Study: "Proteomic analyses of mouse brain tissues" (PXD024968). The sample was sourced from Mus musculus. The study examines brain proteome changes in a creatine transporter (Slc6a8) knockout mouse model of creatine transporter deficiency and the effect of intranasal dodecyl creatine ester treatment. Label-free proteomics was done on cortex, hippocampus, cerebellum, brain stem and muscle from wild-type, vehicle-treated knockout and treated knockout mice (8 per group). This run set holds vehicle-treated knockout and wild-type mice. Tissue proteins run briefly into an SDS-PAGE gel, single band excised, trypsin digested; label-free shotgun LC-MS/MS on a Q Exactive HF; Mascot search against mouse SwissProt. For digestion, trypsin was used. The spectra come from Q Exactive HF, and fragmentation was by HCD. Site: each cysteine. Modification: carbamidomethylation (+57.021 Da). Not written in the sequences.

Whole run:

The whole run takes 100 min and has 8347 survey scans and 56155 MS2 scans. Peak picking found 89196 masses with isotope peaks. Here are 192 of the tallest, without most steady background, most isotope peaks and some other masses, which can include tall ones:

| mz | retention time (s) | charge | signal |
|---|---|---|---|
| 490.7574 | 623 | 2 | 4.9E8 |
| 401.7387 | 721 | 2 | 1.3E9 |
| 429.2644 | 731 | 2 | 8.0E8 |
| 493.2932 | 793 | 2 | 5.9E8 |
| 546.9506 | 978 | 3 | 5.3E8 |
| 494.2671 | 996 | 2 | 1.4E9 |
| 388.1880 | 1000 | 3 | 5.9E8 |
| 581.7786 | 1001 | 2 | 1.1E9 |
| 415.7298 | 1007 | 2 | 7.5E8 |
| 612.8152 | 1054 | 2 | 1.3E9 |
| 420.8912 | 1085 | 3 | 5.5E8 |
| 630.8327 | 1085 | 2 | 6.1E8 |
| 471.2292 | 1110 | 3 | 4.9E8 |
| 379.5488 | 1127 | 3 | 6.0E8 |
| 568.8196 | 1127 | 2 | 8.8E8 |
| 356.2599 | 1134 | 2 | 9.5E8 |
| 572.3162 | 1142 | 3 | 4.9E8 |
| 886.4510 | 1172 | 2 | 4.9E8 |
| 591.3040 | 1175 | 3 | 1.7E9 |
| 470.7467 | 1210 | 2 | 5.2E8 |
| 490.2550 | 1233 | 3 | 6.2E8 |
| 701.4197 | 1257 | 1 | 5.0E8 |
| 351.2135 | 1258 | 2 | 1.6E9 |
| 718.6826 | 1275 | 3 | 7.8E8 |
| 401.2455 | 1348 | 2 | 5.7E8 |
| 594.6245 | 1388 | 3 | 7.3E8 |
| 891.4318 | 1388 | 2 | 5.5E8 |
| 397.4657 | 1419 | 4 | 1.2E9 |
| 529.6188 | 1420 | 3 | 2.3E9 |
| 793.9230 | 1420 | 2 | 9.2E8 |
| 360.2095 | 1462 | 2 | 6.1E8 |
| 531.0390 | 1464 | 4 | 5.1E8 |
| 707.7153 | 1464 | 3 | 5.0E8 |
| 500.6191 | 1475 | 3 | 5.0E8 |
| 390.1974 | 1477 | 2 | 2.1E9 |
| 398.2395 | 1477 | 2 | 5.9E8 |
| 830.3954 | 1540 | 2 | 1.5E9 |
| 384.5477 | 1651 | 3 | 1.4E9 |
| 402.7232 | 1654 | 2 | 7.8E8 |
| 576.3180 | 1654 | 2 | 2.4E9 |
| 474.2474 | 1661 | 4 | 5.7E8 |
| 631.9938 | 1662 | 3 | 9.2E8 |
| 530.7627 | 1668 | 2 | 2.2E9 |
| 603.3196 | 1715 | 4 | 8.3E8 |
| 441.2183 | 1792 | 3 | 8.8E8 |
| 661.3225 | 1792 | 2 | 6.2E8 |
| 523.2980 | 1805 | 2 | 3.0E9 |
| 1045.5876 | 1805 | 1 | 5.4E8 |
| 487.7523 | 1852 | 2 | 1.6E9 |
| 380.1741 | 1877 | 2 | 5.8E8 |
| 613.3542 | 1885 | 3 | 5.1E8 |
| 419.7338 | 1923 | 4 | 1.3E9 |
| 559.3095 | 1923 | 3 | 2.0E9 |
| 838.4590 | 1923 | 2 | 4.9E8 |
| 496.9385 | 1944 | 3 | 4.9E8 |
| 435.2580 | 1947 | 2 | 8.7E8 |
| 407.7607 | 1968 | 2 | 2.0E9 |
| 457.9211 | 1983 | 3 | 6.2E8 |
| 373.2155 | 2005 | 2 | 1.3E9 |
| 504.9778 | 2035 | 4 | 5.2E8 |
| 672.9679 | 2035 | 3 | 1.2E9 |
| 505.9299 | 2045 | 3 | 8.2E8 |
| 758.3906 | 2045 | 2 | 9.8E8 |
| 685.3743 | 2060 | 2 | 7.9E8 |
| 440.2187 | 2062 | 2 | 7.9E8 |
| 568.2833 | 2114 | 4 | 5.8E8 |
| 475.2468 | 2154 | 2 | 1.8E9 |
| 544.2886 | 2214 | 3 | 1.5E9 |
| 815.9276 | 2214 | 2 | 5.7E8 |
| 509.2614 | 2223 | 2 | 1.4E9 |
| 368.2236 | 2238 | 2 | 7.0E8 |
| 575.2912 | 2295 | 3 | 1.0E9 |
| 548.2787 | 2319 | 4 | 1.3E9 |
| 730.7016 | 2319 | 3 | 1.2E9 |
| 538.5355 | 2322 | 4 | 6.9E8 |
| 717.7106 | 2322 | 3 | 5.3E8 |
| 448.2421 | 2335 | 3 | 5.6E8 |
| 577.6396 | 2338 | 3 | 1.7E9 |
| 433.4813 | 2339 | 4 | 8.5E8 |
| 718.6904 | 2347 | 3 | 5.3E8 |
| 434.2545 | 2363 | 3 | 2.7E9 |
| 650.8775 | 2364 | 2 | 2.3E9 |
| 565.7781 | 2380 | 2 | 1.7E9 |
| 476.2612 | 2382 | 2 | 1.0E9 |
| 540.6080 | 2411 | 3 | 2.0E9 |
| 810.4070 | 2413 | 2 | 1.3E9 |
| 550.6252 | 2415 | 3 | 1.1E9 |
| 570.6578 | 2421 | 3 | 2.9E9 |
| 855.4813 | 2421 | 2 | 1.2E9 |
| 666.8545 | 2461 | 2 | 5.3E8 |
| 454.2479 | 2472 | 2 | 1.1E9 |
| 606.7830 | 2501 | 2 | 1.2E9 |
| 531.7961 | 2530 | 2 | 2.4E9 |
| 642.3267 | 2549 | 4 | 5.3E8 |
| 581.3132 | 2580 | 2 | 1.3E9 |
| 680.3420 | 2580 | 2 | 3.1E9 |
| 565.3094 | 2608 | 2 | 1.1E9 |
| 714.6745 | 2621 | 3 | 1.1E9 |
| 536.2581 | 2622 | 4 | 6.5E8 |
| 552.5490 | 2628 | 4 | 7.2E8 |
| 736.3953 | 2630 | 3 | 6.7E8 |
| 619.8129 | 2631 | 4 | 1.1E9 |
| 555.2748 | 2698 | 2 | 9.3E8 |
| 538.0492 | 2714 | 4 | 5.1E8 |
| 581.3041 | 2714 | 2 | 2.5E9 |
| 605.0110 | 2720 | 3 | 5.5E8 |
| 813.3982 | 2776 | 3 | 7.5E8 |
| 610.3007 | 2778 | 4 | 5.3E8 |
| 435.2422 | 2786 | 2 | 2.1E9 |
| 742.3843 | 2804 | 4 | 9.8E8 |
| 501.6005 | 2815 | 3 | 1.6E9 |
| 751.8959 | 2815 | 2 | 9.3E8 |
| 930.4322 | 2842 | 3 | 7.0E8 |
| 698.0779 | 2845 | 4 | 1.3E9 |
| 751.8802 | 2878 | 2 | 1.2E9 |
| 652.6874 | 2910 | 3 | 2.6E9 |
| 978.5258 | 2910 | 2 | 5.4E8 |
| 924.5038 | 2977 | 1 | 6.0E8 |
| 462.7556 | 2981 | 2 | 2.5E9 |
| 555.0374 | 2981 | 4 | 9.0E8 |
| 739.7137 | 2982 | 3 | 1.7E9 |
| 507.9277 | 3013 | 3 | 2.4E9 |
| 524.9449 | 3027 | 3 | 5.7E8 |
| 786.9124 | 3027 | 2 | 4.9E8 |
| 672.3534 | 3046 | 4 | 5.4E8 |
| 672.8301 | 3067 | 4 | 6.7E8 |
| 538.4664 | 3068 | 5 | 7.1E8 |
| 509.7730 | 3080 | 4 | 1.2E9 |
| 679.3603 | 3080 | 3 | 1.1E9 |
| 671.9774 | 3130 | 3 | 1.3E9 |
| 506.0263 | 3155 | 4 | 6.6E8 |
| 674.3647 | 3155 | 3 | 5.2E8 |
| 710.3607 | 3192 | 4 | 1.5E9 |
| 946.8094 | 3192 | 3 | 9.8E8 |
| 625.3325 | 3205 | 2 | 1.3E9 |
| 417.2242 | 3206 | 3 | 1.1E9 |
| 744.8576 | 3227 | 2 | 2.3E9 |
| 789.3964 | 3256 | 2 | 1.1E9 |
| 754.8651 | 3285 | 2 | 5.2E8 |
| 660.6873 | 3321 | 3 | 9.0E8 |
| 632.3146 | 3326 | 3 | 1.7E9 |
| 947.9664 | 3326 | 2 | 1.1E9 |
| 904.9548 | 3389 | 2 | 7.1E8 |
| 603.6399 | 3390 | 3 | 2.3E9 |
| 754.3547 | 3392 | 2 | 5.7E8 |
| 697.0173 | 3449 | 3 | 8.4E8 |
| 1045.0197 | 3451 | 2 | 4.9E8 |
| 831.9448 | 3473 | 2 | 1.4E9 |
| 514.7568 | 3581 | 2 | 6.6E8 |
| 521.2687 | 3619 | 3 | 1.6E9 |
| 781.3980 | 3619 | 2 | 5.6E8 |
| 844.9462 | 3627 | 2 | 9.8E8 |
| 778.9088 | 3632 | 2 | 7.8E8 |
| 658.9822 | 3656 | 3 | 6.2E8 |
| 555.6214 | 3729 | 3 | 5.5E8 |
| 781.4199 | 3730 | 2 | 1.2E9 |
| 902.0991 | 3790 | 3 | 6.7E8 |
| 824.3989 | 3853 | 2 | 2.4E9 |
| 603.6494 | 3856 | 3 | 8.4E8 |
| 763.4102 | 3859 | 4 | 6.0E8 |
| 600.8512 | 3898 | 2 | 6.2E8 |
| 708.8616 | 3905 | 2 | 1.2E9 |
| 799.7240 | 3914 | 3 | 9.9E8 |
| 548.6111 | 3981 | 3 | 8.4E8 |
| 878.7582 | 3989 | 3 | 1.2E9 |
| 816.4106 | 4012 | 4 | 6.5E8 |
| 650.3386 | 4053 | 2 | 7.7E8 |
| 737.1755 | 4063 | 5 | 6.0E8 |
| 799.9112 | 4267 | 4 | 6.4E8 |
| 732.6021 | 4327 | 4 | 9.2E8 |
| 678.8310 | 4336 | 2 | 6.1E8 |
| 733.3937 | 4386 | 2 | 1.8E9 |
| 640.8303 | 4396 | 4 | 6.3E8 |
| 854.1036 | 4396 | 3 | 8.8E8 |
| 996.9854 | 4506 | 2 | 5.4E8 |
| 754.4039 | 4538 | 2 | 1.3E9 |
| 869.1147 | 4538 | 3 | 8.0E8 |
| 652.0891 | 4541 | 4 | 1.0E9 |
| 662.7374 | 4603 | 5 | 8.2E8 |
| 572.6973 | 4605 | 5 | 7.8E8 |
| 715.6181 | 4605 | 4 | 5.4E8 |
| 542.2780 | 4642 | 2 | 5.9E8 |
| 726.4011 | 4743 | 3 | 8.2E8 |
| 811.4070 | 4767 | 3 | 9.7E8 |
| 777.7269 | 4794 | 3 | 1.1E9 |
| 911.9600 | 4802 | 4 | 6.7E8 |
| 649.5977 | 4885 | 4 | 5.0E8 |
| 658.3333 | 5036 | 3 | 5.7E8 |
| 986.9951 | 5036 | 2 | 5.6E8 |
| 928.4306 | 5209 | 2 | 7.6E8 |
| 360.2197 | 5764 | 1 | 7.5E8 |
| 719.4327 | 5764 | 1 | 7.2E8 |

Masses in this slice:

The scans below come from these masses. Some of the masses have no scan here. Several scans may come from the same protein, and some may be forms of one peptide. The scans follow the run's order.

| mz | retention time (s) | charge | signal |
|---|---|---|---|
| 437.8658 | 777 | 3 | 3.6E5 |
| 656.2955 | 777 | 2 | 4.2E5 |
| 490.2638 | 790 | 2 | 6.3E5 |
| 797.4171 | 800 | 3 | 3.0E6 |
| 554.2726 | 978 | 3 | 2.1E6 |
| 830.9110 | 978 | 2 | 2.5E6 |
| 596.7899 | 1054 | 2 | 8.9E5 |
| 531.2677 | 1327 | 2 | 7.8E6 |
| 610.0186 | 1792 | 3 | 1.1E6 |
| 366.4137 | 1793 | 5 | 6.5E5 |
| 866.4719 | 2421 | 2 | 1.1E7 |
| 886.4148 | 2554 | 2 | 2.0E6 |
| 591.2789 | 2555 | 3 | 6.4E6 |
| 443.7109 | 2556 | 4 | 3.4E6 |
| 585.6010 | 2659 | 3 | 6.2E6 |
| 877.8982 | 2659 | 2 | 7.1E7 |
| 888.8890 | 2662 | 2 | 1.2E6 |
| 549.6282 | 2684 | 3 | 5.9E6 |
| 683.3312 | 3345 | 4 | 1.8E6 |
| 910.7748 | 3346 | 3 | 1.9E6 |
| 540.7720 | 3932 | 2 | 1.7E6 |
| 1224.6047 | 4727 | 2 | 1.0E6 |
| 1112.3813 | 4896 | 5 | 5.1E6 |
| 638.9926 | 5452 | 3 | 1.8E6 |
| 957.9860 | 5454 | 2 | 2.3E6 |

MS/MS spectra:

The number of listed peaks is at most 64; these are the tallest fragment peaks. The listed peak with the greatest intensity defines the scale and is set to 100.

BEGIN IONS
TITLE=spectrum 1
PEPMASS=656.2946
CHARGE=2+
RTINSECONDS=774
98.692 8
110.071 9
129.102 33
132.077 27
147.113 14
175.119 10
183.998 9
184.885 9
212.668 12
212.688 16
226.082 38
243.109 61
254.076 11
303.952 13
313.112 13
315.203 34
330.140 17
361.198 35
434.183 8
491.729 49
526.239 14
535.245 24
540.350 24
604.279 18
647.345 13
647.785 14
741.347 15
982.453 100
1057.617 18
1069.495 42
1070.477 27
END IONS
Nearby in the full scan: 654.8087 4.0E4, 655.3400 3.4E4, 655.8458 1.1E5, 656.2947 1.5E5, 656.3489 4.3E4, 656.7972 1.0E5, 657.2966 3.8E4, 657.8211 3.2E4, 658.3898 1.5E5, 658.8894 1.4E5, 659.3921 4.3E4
Peak annotations:
* 175.119 = y1
* 361.198 = y2
* 604.279 = y5
* 741.347 = y6
* 982.453 = y9
* 491.729 = y9++
* 1069.495 = y10
* 535.245 = y10++
* 243.109 = b2
* 330.140 = b3
* 526.239 = y10-H2O++
* 226.082 = b2-NH3
* 313.112 = b3-NH3
* 647.785 = precursor-NH3++
* 110.071 = immonium H
Candidate peptides: {"NQSPGSHGGEWR": 0.99}
Source protein: Starch-binding domain-containing protein 1 (Stbd1, Q8C7E7)

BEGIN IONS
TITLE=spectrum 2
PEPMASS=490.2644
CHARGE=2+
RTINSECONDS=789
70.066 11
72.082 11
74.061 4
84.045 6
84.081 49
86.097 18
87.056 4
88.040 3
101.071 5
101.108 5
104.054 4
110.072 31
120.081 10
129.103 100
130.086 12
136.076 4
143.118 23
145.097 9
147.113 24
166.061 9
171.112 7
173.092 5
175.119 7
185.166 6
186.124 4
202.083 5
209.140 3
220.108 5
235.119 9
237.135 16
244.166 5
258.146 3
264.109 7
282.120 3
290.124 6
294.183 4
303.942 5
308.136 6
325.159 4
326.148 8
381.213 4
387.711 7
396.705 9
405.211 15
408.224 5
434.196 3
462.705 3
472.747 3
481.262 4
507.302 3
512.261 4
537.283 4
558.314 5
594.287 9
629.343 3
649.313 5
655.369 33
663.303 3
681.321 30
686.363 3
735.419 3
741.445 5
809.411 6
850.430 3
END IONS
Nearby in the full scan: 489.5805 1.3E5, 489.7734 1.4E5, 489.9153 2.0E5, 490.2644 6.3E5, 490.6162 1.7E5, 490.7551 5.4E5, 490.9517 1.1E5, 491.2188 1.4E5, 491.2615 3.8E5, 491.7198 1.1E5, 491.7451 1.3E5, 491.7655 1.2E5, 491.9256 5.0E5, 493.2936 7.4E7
Peak annotations:
* 147.113 = y1
* 294.183 = y2
* 408.224 = y3
* 594.287 = y5
* 681.321 = y6
* 809.411 = y7
* 405.211 = y7++
* 171.112 = b2
* 129.103 = y1-H2O
* 130.086 = y1-NH3
* 143.118 = a2
* 481.262 = precursor-H2O++
* 84.045 = immonium E-H2O
* 84.081 = immonium K-NH3
* 86.097 = immonium L/I
* 87.056 = immonium N
* 101.108 = immonium K
* 120.081 = immonium F
Candidate peptides: {"GLKSGENFK": 0.99}
Source protein: Electron transfer flavoprotein subunit alpha, mitochondrial (Etfa, Q99LC5)

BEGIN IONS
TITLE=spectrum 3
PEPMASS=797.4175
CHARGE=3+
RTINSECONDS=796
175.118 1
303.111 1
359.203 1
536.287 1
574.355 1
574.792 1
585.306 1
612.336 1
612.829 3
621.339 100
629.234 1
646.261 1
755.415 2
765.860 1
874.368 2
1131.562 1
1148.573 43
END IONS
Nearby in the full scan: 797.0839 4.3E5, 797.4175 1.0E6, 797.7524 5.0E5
Peak annotations: no assignments
Candidate peptides: none found

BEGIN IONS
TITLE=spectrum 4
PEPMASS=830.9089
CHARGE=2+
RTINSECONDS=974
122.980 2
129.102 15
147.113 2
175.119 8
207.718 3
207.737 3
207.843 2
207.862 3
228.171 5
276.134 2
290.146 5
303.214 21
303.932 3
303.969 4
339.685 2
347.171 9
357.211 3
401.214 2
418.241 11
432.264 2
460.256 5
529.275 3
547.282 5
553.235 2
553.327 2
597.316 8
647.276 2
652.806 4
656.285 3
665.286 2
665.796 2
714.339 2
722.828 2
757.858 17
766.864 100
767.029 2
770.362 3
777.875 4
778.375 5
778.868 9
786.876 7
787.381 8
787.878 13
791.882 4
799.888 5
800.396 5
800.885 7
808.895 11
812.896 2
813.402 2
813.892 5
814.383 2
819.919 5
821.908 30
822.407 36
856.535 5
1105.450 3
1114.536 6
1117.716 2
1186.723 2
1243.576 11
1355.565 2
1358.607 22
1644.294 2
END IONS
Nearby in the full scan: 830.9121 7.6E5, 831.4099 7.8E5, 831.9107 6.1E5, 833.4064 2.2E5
Peak annotations:
* 147.113 = y1
* 303.214 = y2
* 418.241 = y3
* 547.282 = y4
* 652.806 = y10++
* 228.171 = b2
* 357.211 = b3
* 1114.536 = b9
* 1243.576 = b10
* 1358.607 = b11
* 757.858 = b12++
* 129.102 = y1-H2O
* 401.214 = y3-NH3
* 529.275 = y4-H2O
* 821.908 = precursor-H2O++
* 822.407 = precursor-H2O++ isotope
Candidate peptides: {"VKELVYQTEEDRK + an aluminium ion in place of three protons (+23.958 Da) (site open)": 0.80, "KVELVYQTEEDRK, carrying an aluminium ion in place of three protons (+23.958 Da) at an undetermined site": 0.05}
Source protein: Myosin-7B (Myh7b, A2AQP0), if the peptide is right

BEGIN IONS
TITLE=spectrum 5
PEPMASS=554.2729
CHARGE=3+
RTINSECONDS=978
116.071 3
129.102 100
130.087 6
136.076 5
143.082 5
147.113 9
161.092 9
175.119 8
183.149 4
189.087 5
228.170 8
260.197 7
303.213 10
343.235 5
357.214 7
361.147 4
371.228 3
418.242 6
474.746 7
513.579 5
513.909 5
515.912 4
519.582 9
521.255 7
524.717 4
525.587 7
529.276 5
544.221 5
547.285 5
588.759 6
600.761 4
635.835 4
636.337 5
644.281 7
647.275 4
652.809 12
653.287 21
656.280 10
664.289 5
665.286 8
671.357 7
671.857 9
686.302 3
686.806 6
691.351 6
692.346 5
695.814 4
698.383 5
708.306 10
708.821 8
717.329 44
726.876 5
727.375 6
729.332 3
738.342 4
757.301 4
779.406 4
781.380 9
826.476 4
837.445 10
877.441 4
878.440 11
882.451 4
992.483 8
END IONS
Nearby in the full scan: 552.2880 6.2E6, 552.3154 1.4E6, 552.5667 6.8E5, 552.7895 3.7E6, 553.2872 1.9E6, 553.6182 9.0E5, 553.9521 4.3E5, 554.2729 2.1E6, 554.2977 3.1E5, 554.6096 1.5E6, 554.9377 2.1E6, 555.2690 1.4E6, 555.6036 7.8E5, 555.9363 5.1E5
Peak annotations:
* 147.113 = y1
* 303.213 = y2
* 418.242 = y3
* 547.285 = y4
* 652.809 = y10++
* 717.329 = y11++
* 781.380 = y12++
* 521.255 = y12+++
* 228.170 = b2
* 357.214 = b3
* 129.102 = y1-H2O
* 130.087 = y1-NH3
* 529.276 = y4-H2O
* 708.821 = y11-NH3++
* 371.228 = internal KEL
* 136.076 = immonium Y
Candidate peptides: {"VKELVYQTEEDRK with an aluminium ion in place of three protons (+23.958 Da) (unlocalised)": 0.90}
Source protein: Myosin-7B (Myh7b, A2AQP0)

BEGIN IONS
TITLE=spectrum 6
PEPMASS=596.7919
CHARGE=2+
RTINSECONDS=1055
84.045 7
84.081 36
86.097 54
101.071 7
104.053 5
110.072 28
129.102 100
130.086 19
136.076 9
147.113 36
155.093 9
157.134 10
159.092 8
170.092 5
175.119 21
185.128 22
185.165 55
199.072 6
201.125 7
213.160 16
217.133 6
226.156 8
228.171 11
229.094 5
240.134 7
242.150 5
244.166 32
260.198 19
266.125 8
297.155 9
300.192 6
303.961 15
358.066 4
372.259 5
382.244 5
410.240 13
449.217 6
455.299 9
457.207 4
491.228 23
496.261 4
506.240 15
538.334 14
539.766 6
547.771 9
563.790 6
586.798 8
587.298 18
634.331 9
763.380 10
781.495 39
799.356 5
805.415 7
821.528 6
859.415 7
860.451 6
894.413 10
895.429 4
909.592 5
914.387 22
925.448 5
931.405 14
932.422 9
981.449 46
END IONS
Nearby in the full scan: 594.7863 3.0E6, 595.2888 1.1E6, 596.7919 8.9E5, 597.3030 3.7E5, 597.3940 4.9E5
Peak annotations: no assignments
Candidate peptides: unknown
Some peaks fit a peptide that may have been co-isolated: VISMEKGGNMK, charge 2, m/z 597.30; its peaks: y1 147.113, b2 213.160, b3 300.192, y4 449.217, y5 506.240, y6 634.331, y7 763.380, y8 894.413, y9 981.449

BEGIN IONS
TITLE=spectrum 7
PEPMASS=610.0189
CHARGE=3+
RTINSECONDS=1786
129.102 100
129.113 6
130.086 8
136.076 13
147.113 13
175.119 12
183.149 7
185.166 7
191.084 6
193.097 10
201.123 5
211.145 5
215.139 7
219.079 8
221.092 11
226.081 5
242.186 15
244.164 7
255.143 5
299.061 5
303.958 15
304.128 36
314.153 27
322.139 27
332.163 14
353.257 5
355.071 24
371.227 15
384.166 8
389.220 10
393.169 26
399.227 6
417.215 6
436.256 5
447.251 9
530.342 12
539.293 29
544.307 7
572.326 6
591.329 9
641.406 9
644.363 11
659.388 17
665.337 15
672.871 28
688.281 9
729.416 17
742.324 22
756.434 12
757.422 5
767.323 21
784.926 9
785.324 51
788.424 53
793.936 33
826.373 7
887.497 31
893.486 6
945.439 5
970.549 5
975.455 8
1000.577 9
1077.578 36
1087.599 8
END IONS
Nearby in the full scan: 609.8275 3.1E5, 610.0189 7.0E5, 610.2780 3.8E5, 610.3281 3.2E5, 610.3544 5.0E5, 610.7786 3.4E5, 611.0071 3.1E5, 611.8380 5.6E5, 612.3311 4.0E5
Peak annotations:
* 147.113 = y1
* 244.164 = y2
* 641.406 = y6
* 756.434 = y7
* 893.486 = y8
* 447.251 = y8++
* 1077.578 = y10
* 539.293 = y10++
* 644.363 = y12++
* 672.871 = y13++
* 729.416 = y14++
* 793.936 = y15++
* 572.326 = y16+++
* 242.186 = b2
* 371.227 = b3
* 129.102 = y1-H2O
* 130.086 = y1-NH3
* 784.926 = y15-H2O++
* 129.113 = immonium R
Candidate peptides: {"LKELGPLPSHDAGRLPK": 0.99}
Source protein: Solute carrier family 41 member 3 (Slc41a3, Q921R8)

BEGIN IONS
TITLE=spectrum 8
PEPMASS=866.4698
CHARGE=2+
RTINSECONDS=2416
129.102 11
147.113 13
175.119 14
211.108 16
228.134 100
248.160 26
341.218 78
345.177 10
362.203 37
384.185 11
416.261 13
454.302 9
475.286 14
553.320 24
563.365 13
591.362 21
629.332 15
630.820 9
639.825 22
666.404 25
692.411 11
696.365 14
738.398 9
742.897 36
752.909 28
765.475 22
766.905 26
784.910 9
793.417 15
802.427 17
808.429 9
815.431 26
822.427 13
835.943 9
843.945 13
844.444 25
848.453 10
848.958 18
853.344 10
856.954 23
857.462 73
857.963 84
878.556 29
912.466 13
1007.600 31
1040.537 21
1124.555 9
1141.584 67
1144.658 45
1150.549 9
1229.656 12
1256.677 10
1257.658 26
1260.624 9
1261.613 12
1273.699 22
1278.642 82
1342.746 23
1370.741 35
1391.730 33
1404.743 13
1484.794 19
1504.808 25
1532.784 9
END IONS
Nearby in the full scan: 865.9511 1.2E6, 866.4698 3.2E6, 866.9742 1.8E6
Peak annotations:
* 175.119 = y1
* 416.261 = y3
* 553.320 = y4
* 666.404 = y5
* 765.475 = y6
* 878.556 = y7
* 228.134 = a3
Candidate peptides: {"TPGVM[+15.9949]DSFLVLHQLR picked at isotope +3": 0.70, "something else": 0.30}
Source protein: Myosin-7B (Myh7b, A2AQP0), if the peptide is right

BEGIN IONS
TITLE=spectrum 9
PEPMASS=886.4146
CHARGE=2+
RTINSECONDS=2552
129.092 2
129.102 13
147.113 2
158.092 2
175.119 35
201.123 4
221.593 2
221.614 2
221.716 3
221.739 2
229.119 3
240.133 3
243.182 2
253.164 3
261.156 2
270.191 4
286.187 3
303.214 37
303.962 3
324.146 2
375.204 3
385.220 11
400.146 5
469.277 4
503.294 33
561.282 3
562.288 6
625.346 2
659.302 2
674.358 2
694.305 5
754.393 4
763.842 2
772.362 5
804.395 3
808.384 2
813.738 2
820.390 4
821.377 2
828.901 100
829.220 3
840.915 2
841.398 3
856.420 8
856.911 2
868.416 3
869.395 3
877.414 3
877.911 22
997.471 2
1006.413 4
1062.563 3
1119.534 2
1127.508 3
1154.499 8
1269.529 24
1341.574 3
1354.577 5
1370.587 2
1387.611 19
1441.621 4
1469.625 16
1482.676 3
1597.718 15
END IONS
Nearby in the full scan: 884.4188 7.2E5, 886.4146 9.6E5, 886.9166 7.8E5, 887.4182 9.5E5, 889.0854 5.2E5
Peak annotations:
* 175.119 = y1
* 303.214 = y2
* 503.294 = y4
* 804.395 = y6
* 1127.508 = y8
* 1387.611 = y10
* 694.305 = y10++
* 772.362 = y11++
* 828.901 = y12++
* 229.119 = b2
* 385.220 = b3
* 1154.499 = b8
* 1269.529 = b9
* 1469.625 = b11
* 1597.718 = b12
* 158.092 = y1-NH3
* 286.187 = y2-NH3
* 1370.587 = y10-NH3
* 763.842 = y11-NH3++
* 820.390 = y12-NH3++
* 201.123 = a2
* 1441.621 = a11
* 877.414 = precursor-H2O++
* 877.911 = precursor-NH3++
* 270.191 = internal IR
Candidate peptides: {"DIRPYCYWDAEKR": 0.99}
Source protein: Aspartate aminotransferase, cytoplasmic (Got1, P05201)

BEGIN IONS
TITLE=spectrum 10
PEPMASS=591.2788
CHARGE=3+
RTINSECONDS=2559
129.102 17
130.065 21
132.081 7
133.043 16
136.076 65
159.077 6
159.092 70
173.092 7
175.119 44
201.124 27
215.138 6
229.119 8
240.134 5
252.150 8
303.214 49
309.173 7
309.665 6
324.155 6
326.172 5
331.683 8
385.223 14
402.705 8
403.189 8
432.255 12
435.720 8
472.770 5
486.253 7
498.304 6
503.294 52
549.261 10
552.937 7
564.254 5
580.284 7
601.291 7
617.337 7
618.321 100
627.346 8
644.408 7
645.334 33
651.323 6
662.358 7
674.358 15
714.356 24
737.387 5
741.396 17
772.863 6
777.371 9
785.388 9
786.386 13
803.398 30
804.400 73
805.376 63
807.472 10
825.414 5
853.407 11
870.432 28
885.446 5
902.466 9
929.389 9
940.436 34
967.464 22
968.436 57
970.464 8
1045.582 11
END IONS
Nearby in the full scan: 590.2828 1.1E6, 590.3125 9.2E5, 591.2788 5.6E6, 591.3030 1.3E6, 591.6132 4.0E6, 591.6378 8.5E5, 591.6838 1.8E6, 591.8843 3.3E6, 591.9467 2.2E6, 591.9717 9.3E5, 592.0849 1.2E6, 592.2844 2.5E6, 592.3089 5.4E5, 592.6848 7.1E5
Same neutral mass as scan 9, in a different charge state and at about the same time. Recurring here: scan 9's b2, b3, y1, y2, y4 and y6.
Peak annotations:
* 175.119 = y1
* 303.214 = y2
* 432.255 = y3
* 503.294 = y4
* 252.150 = y4++
* 618.321 = y5
* 309.665 = y5++
* 804.400 = y6
* 402.705 = y6++
* 967.464 = y7
* 564.254 = y8++
* 552.937 = y12+++
* 229.119 = b2
* 385.223 = b3
* 645.334 = b5
* 805.376 = b6
* 403.189 = b6++
* 968.436 = b7
* 601.291 = y5-NH3
* 786.386 = y6-H2O
* 201.124 = a2
* 617.337 = a5
* 777.371 = a6
* 940.436 = a7
* 133.043 = immonium C(cam)
* 136.076 = immonium Y
* 159.092 = immonium W
Candidate peptides: {"DIRPYCYWDAEKR": 0.99}
Source protein: Aspartate aminotransferase, cytoplasmic (Got1, P05201)
Further peaks fit a co-eluting peptide: VRELENEVENEQKR, charge 3, m/z 591.30; its peaks: b4 498.304, b5 627.346, y5 674.358, y6 803.398, b7 870.432, y7 902.466

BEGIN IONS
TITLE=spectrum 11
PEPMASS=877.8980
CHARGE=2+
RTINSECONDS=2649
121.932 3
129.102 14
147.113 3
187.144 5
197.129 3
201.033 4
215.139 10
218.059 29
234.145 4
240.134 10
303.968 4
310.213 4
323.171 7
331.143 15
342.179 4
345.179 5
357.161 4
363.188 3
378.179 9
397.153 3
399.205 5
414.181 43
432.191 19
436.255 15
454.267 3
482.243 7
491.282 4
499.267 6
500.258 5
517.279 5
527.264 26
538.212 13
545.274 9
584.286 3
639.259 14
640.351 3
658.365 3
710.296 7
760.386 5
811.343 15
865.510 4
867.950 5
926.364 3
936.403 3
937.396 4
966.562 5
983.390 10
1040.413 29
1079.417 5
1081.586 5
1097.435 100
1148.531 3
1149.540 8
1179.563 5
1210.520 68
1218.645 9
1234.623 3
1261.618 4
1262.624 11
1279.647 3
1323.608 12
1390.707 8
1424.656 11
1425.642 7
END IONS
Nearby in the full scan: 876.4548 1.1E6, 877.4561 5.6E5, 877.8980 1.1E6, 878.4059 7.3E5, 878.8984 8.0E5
Peak annotations:
* 147.113 = y1
* 378.179 = y3
* 538.212 = y4
* 639.259 = y5
* 710.296 = y6
* 811.343 = y7
* 926.364 = y8
* 983.390 = y9
* 1040.413 = y10
* 1097.435 = y11
* 1210.520 = y12
* 1323.608 = y13
* 1424.656 = y14
* 218.059 = b2
* 331.143 = b3
* 432.191 = b4
* 545.274 = b5
* 658.365 = b6
* 129.102 = y1-H2O
* 1079.417 = y11-H2O
* 414.181 = b4-H2O
* 527.264 = b5-H2O
* 640.351 = b6-H2O
* 517.279 = a5
* 187.144 = internal IT-CO
* 197.129 = internal IT-H2O
* 215.139 = internal IT
Candidate peptides: {"GCITIIGGGDTATCCAK": 0.99}
Source protein: Phosphoglycerate kinase 1 (Pgk1, P09411)
Further peaks fit a co-eluting peptide: AEWYRDDVLLKESK, charge 2, m/z 876.45; its peaks: y2 234.145, y3 363.188, y4 491.282, b9 1148.531, b10 1261.618

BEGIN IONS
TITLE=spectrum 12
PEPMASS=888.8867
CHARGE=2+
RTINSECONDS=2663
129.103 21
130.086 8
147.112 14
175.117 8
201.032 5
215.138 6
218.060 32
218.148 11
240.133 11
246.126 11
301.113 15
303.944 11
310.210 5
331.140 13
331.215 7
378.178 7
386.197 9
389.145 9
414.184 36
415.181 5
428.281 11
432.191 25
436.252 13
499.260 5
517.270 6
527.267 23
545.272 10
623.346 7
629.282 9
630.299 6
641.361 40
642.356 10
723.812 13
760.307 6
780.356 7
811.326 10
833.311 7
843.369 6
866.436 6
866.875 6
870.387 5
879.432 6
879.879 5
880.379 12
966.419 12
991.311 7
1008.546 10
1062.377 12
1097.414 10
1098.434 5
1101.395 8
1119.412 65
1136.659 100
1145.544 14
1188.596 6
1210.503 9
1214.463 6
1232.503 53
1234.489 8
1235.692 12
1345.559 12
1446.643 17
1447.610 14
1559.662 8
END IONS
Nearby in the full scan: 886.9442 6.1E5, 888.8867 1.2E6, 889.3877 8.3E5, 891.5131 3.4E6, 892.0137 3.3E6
Relative to scan 11, this peptide measures about 21.98 Da heavier. Shared peaks include that scan's b2, b3, b4, b5, y1, y3 and y7. Moved by the same mass: scan 11's y10 to 1062.377, y11 to 1119.412, y12 to 1232.503, y13 to 1345.559, y14 to 1446.643.
Peak annotations:
* 147.112 = y1
* 218.148 = y2
* 378.178 = y3
* 811.326 = y7
* 1062.377 = y10
* 1119.412 = y11
* 1232.503 = y12
* 1345.559 = y13
* 1446.643 = y14
* 723.812 = y14++
* 780.356 = y15++
* 218.060 = b2
* 331.140 = b3
* 432.191 = b4
* 545.272 = b5
* 966.419 = b10
* 129.103 = y1-H2O
* 130.086 = y1-NH3
* 1101.395 = y11-H2O
* 1214.463 = y12-H2O
* 414.184 = b4-H2O
* 527.267 = b5-H2O
* 879.879 = precursor-H2O++
* 880.379 = precursor-NH3++
* 215.138 = internal IT
Candidate peptides: {"GCITIIGGGDTATCCAK and a sodium ion in place of a proton (+21.982 Da), position not fixed by the fragments": 0.90}
Source protein: Phosphoglycerate kinase 1 (Pgk1, P09411)

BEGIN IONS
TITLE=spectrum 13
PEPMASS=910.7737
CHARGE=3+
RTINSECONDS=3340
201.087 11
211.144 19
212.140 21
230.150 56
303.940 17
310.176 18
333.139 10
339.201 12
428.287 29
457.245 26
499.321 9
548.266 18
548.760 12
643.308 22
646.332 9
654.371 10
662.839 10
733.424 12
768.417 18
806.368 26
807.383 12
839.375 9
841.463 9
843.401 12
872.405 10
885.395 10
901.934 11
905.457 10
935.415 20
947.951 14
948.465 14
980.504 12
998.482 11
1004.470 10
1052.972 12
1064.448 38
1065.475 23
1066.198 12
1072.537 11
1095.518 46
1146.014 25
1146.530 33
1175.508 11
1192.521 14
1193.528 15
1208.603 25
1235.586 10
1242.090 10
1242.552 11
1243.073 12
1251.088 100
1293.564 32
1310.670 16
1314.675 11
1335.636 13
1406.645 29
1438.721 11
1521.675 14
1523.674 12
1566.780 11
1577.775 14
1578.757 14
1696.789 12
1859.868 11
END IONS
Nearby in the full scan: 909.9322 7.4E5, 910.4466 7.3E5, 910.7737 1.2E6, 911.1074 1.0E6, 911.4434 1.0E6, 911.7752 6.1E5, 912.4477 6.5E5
Peak annotations:
* 310.176 = y2
* 457.245 = y3
* 643.308 = y5
* 806.368 = y6
* 935.415 = y7
* 1064.448 = y8
* 1192.521 = y9
* 1293.564 = y10
* 1406.645 = y11
* 1521.675 = y12
* 1052.972 = y17++
* 1146.014 = y18++
* 1251.088 = y20++
* 230.150 = b2
* 662.839 = b11++
* 1242.090 = y20-H2O++
* 212.140 = b2-H2O
* 211.144 = internal PI
* 654.371 = internal PIWTR
* 768.417 = internal PIWTRN
* 1193.528 = y9 isotope
Candidate peptides: {"TKPIWTRNPDDITQEEYGEFYK": 0.99}
Source protein: Heat shock protein HSP 90-beta (Hsp90ab1, P11499)

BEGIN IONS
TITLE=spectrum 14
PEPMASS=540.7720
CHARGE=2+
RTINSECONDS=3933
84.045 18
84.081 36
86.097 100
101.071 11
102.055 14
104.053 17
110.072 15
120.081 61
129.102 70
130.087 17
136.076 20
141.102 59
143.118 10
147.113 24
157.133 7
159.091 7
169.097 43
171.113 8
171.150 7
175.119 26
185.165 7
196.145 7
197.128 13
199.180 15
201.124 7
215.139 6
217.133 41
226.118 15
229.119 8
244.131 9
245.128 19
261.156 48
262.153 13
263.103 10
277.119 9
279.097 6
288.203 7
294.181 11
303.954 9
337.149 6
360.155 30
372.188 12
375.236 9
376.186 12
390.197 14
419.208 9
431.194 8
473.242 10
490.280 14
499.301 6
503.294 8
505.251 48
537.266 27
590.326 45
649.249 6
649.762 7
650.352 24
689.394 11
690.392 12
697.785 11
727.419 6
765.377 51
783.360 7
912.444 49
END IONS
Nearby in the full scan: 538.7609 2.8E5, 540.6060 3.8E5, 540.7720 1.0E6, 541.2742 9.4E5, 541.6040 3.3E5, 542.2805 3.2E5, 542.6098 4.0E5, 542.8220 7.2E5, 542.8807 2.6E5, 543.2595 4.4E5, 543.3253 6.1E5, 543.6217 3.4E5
Peak annotations:
* 147.113 = y1
* 261.156 = y2
* 390.197 = y3
* 537.266 = y4
* 650.352 = y5
* 765.377 = y6
* 912.444 = y7
* 505.251 = y8++
* 169.097 = b2
* 431.194 = b4
* 129.102 = y1-H2O
* 130.087 = y1-NH3
* 244.131 = y2-NH3
* 372.188 = y3-H2O
* 141.102 = a2
* 201.124 = internal DL-CO
* 217.133 = internal PF-CO
* 229.119 = internal DL
* 245.128 = internal PF
* 263.103 = internal FD
* 277.119 = internal FE
* 360.155 = internal PFD
* 376.186 = internal FDL
* 473.242 = internal PFDL
* 84.045 = immonium E-H2O
* 84.081 = immonium K-NH3
* 86.097 = immonium L/I
* 102.055 = immonium E
* 120.081 = immonium F
Candidate peptides: {"APFDLFENK": 0.99}
Source protein: Heat shock protein HSP 90-beta (Hsp90ab1, P11499)

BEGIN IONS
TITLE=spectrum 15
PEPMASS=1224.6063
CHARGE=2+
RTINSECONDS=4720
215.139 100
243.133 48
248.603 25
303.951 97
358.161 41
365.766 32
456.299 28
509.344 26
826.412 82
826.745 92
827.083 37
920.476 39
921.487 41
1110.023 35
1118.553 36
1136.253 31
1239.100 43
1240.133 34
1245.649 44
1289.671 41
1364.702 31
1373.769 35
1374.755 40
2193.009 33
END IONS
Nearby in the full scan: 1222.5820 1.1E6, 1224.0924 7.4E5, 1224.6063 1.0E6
Peak annotations: no assignments
Candidate peptides: none found

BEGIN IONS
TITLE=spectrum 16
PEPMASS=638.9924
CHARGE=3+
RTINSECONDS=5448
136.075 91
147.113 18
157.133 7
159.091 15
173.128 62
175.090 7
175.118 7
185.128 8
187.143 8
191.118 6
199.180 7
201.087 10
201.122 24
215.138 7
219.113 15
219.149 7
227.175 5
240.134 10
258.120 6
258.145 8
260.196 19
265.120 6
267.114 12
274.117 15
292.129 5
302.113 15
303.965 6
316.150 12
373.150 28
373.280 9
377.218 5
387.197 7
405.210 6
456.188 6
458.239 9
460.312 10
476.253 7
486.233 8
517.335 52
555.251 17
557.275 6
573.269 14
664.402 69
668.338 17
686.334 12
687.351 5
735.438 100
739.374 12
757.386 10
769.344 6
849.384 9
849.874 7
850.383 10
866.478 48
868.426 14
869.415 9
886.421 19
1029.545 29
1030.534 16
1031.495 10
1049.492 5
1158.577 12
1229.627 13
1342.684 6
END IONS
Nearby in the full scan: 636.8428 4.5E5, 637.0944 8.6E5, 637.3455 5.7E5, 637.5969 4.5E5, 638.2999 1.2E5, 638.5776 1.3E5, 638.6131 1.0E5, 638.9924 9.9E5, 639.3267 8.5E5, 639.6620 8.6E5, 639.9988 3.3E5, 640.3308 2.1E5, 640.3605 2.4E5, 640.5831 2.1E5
Peak annotations:
* 147.113 = y1
* 260.196 = y2
* 373.280 = y3
* 187.143 = y3++
* 460.312 = y4
* 517.335 = y5
* 664.402 = y6
* 735.438 = y7
* 866.478 = y8
* 1029.545 = y9
* 1158.577 = y10
* 1229.627 = y11
* 201.122 = b2
* 316.150 = b3
* 573.269 = b5
* 757.386 = b7
* 886.421 = b8
* 1049.492 = b9
* 555.251 = b5-H2O
* 668.338 = b6-H2O
* 739.374 = b7-H2O
* 868.426 = b8-H2O
* 1031.495 = b9-H2O
* 173.128 = a2
* 157.133 = internal AL-CO
* 185.128 = internal AL
* 191.118 = internal AF-CO
* 199.180 = internal LL-CO
* 201.087 = internal AE
* 219.113 = internal AF
* 227.175 = internal LL
* 240.134 = internal GSL-H2O
* 258.145 = internal GSL
* 274.117 = internal DW-CO
* 292.129 = internal FGS
* 302.113 = internal DW
* 373.150 = internal DWA
* 405.210 = internal FGSL
* 486.233 = internal DWAL
* 136.075 = immonium Y
* 159.091 = immonium W
Candidate peptides: {"TVDWALAEYMAFGSLLK": 0.99}
Source protein: 2-oxoglutarate dehydrogenase complex component E1 (Ogdh, Q60597)

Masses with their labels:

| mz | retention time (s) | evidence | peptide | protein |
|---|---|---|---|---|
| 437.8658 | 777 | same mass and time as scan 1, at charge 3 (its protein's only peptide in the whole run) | NQSPGSHGGEWR | Stbd1 (rests on one peptide) |
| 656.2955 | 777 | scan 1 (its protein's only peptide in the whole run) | NQSPGSHGGEWR | Stbd1 (rests on one peptide) |
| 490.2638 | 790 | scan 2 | GLKSGENFK | Etfa |
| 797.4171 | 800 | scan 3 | no label | - |
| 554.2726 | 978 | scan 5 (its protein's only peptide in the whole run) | VKELVYQTEEDRK with an aluminium ion in place of three protons (+23.958 Da) (unlocalised) | Myh7b (rests on one peptide) |
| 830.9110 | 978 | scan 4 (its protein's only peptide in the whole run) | VKELVYQTEEDRK + an aluminium ion in place of three protons (+23.958 Da) (site open) (uncertain) | Myh7b, if the peptide is right (rests on one peptide) |
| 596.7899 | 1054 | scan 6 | no label | - |
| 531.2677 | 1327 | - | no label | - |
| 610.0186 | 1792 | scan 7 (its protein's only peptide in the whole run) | LKELGPLPSHDAGRLPK | Slc41a3 (rests on one peptide) |
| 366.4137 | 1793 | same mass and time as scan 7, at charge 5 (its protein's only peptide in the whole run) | LKELGPLPSHDAGRLPK | Slc41a3 (rests on one peptide) |
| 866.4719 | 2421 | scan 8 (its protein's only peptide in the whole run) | TPGVM[+15.9949]DSFLVLHQLR picked at isotope +3 (uncertain) | Myh7b, if the peptide is right (rests on one peptide) |
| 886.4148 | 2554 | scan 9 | DIRPYCYWDAEKR | Got1 |
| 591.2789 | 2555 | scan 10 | DIRPYCYWDAEKR | Got1 |
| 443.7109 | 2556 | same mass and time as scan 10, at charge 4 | DIRPYCYWDAEKR | Got1 |
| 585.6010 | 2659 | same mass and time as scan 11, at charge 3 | GCITIIGGGDTATCCAK | Pgk1 |
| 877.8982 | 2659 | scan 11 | GCITIIGGGDTATCCAK | Pgk1 |
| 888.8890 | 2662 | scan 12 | GCITIIGGGDTATCCAK with a sodium ion in place of a proton (+21.982 Da) (unlocalised) | Pgk1 |
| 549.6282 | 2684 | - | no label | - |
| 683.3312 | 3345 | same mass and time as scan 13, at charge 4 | TKPIWTRNPDDITQEEYGEFYK | Hsp90ab1 |
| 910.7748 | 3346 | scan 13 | TKPIWTRNPDDITQEEYGEFYK | Hsp90ab1 |
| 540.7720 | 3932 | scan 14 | APFDLFENK | Hsp90ab1 |
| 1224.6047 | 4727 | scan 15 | no label | - |
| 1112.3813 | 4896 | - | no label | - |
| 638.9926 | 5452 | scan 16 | TVDWALAEYMAFGSLLK | Ogdh |
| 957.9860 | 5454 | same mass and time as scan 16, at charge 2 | TVDWALAEYMAFGSLLK | Ogdh |

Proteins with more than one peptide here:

- Scans 13 and 14: 2 peptides of Heat shock protein HSP 90-beta (Hsp90ab1, P11499). These scans cover residues 285-306 and 339-347 of its 724 residues.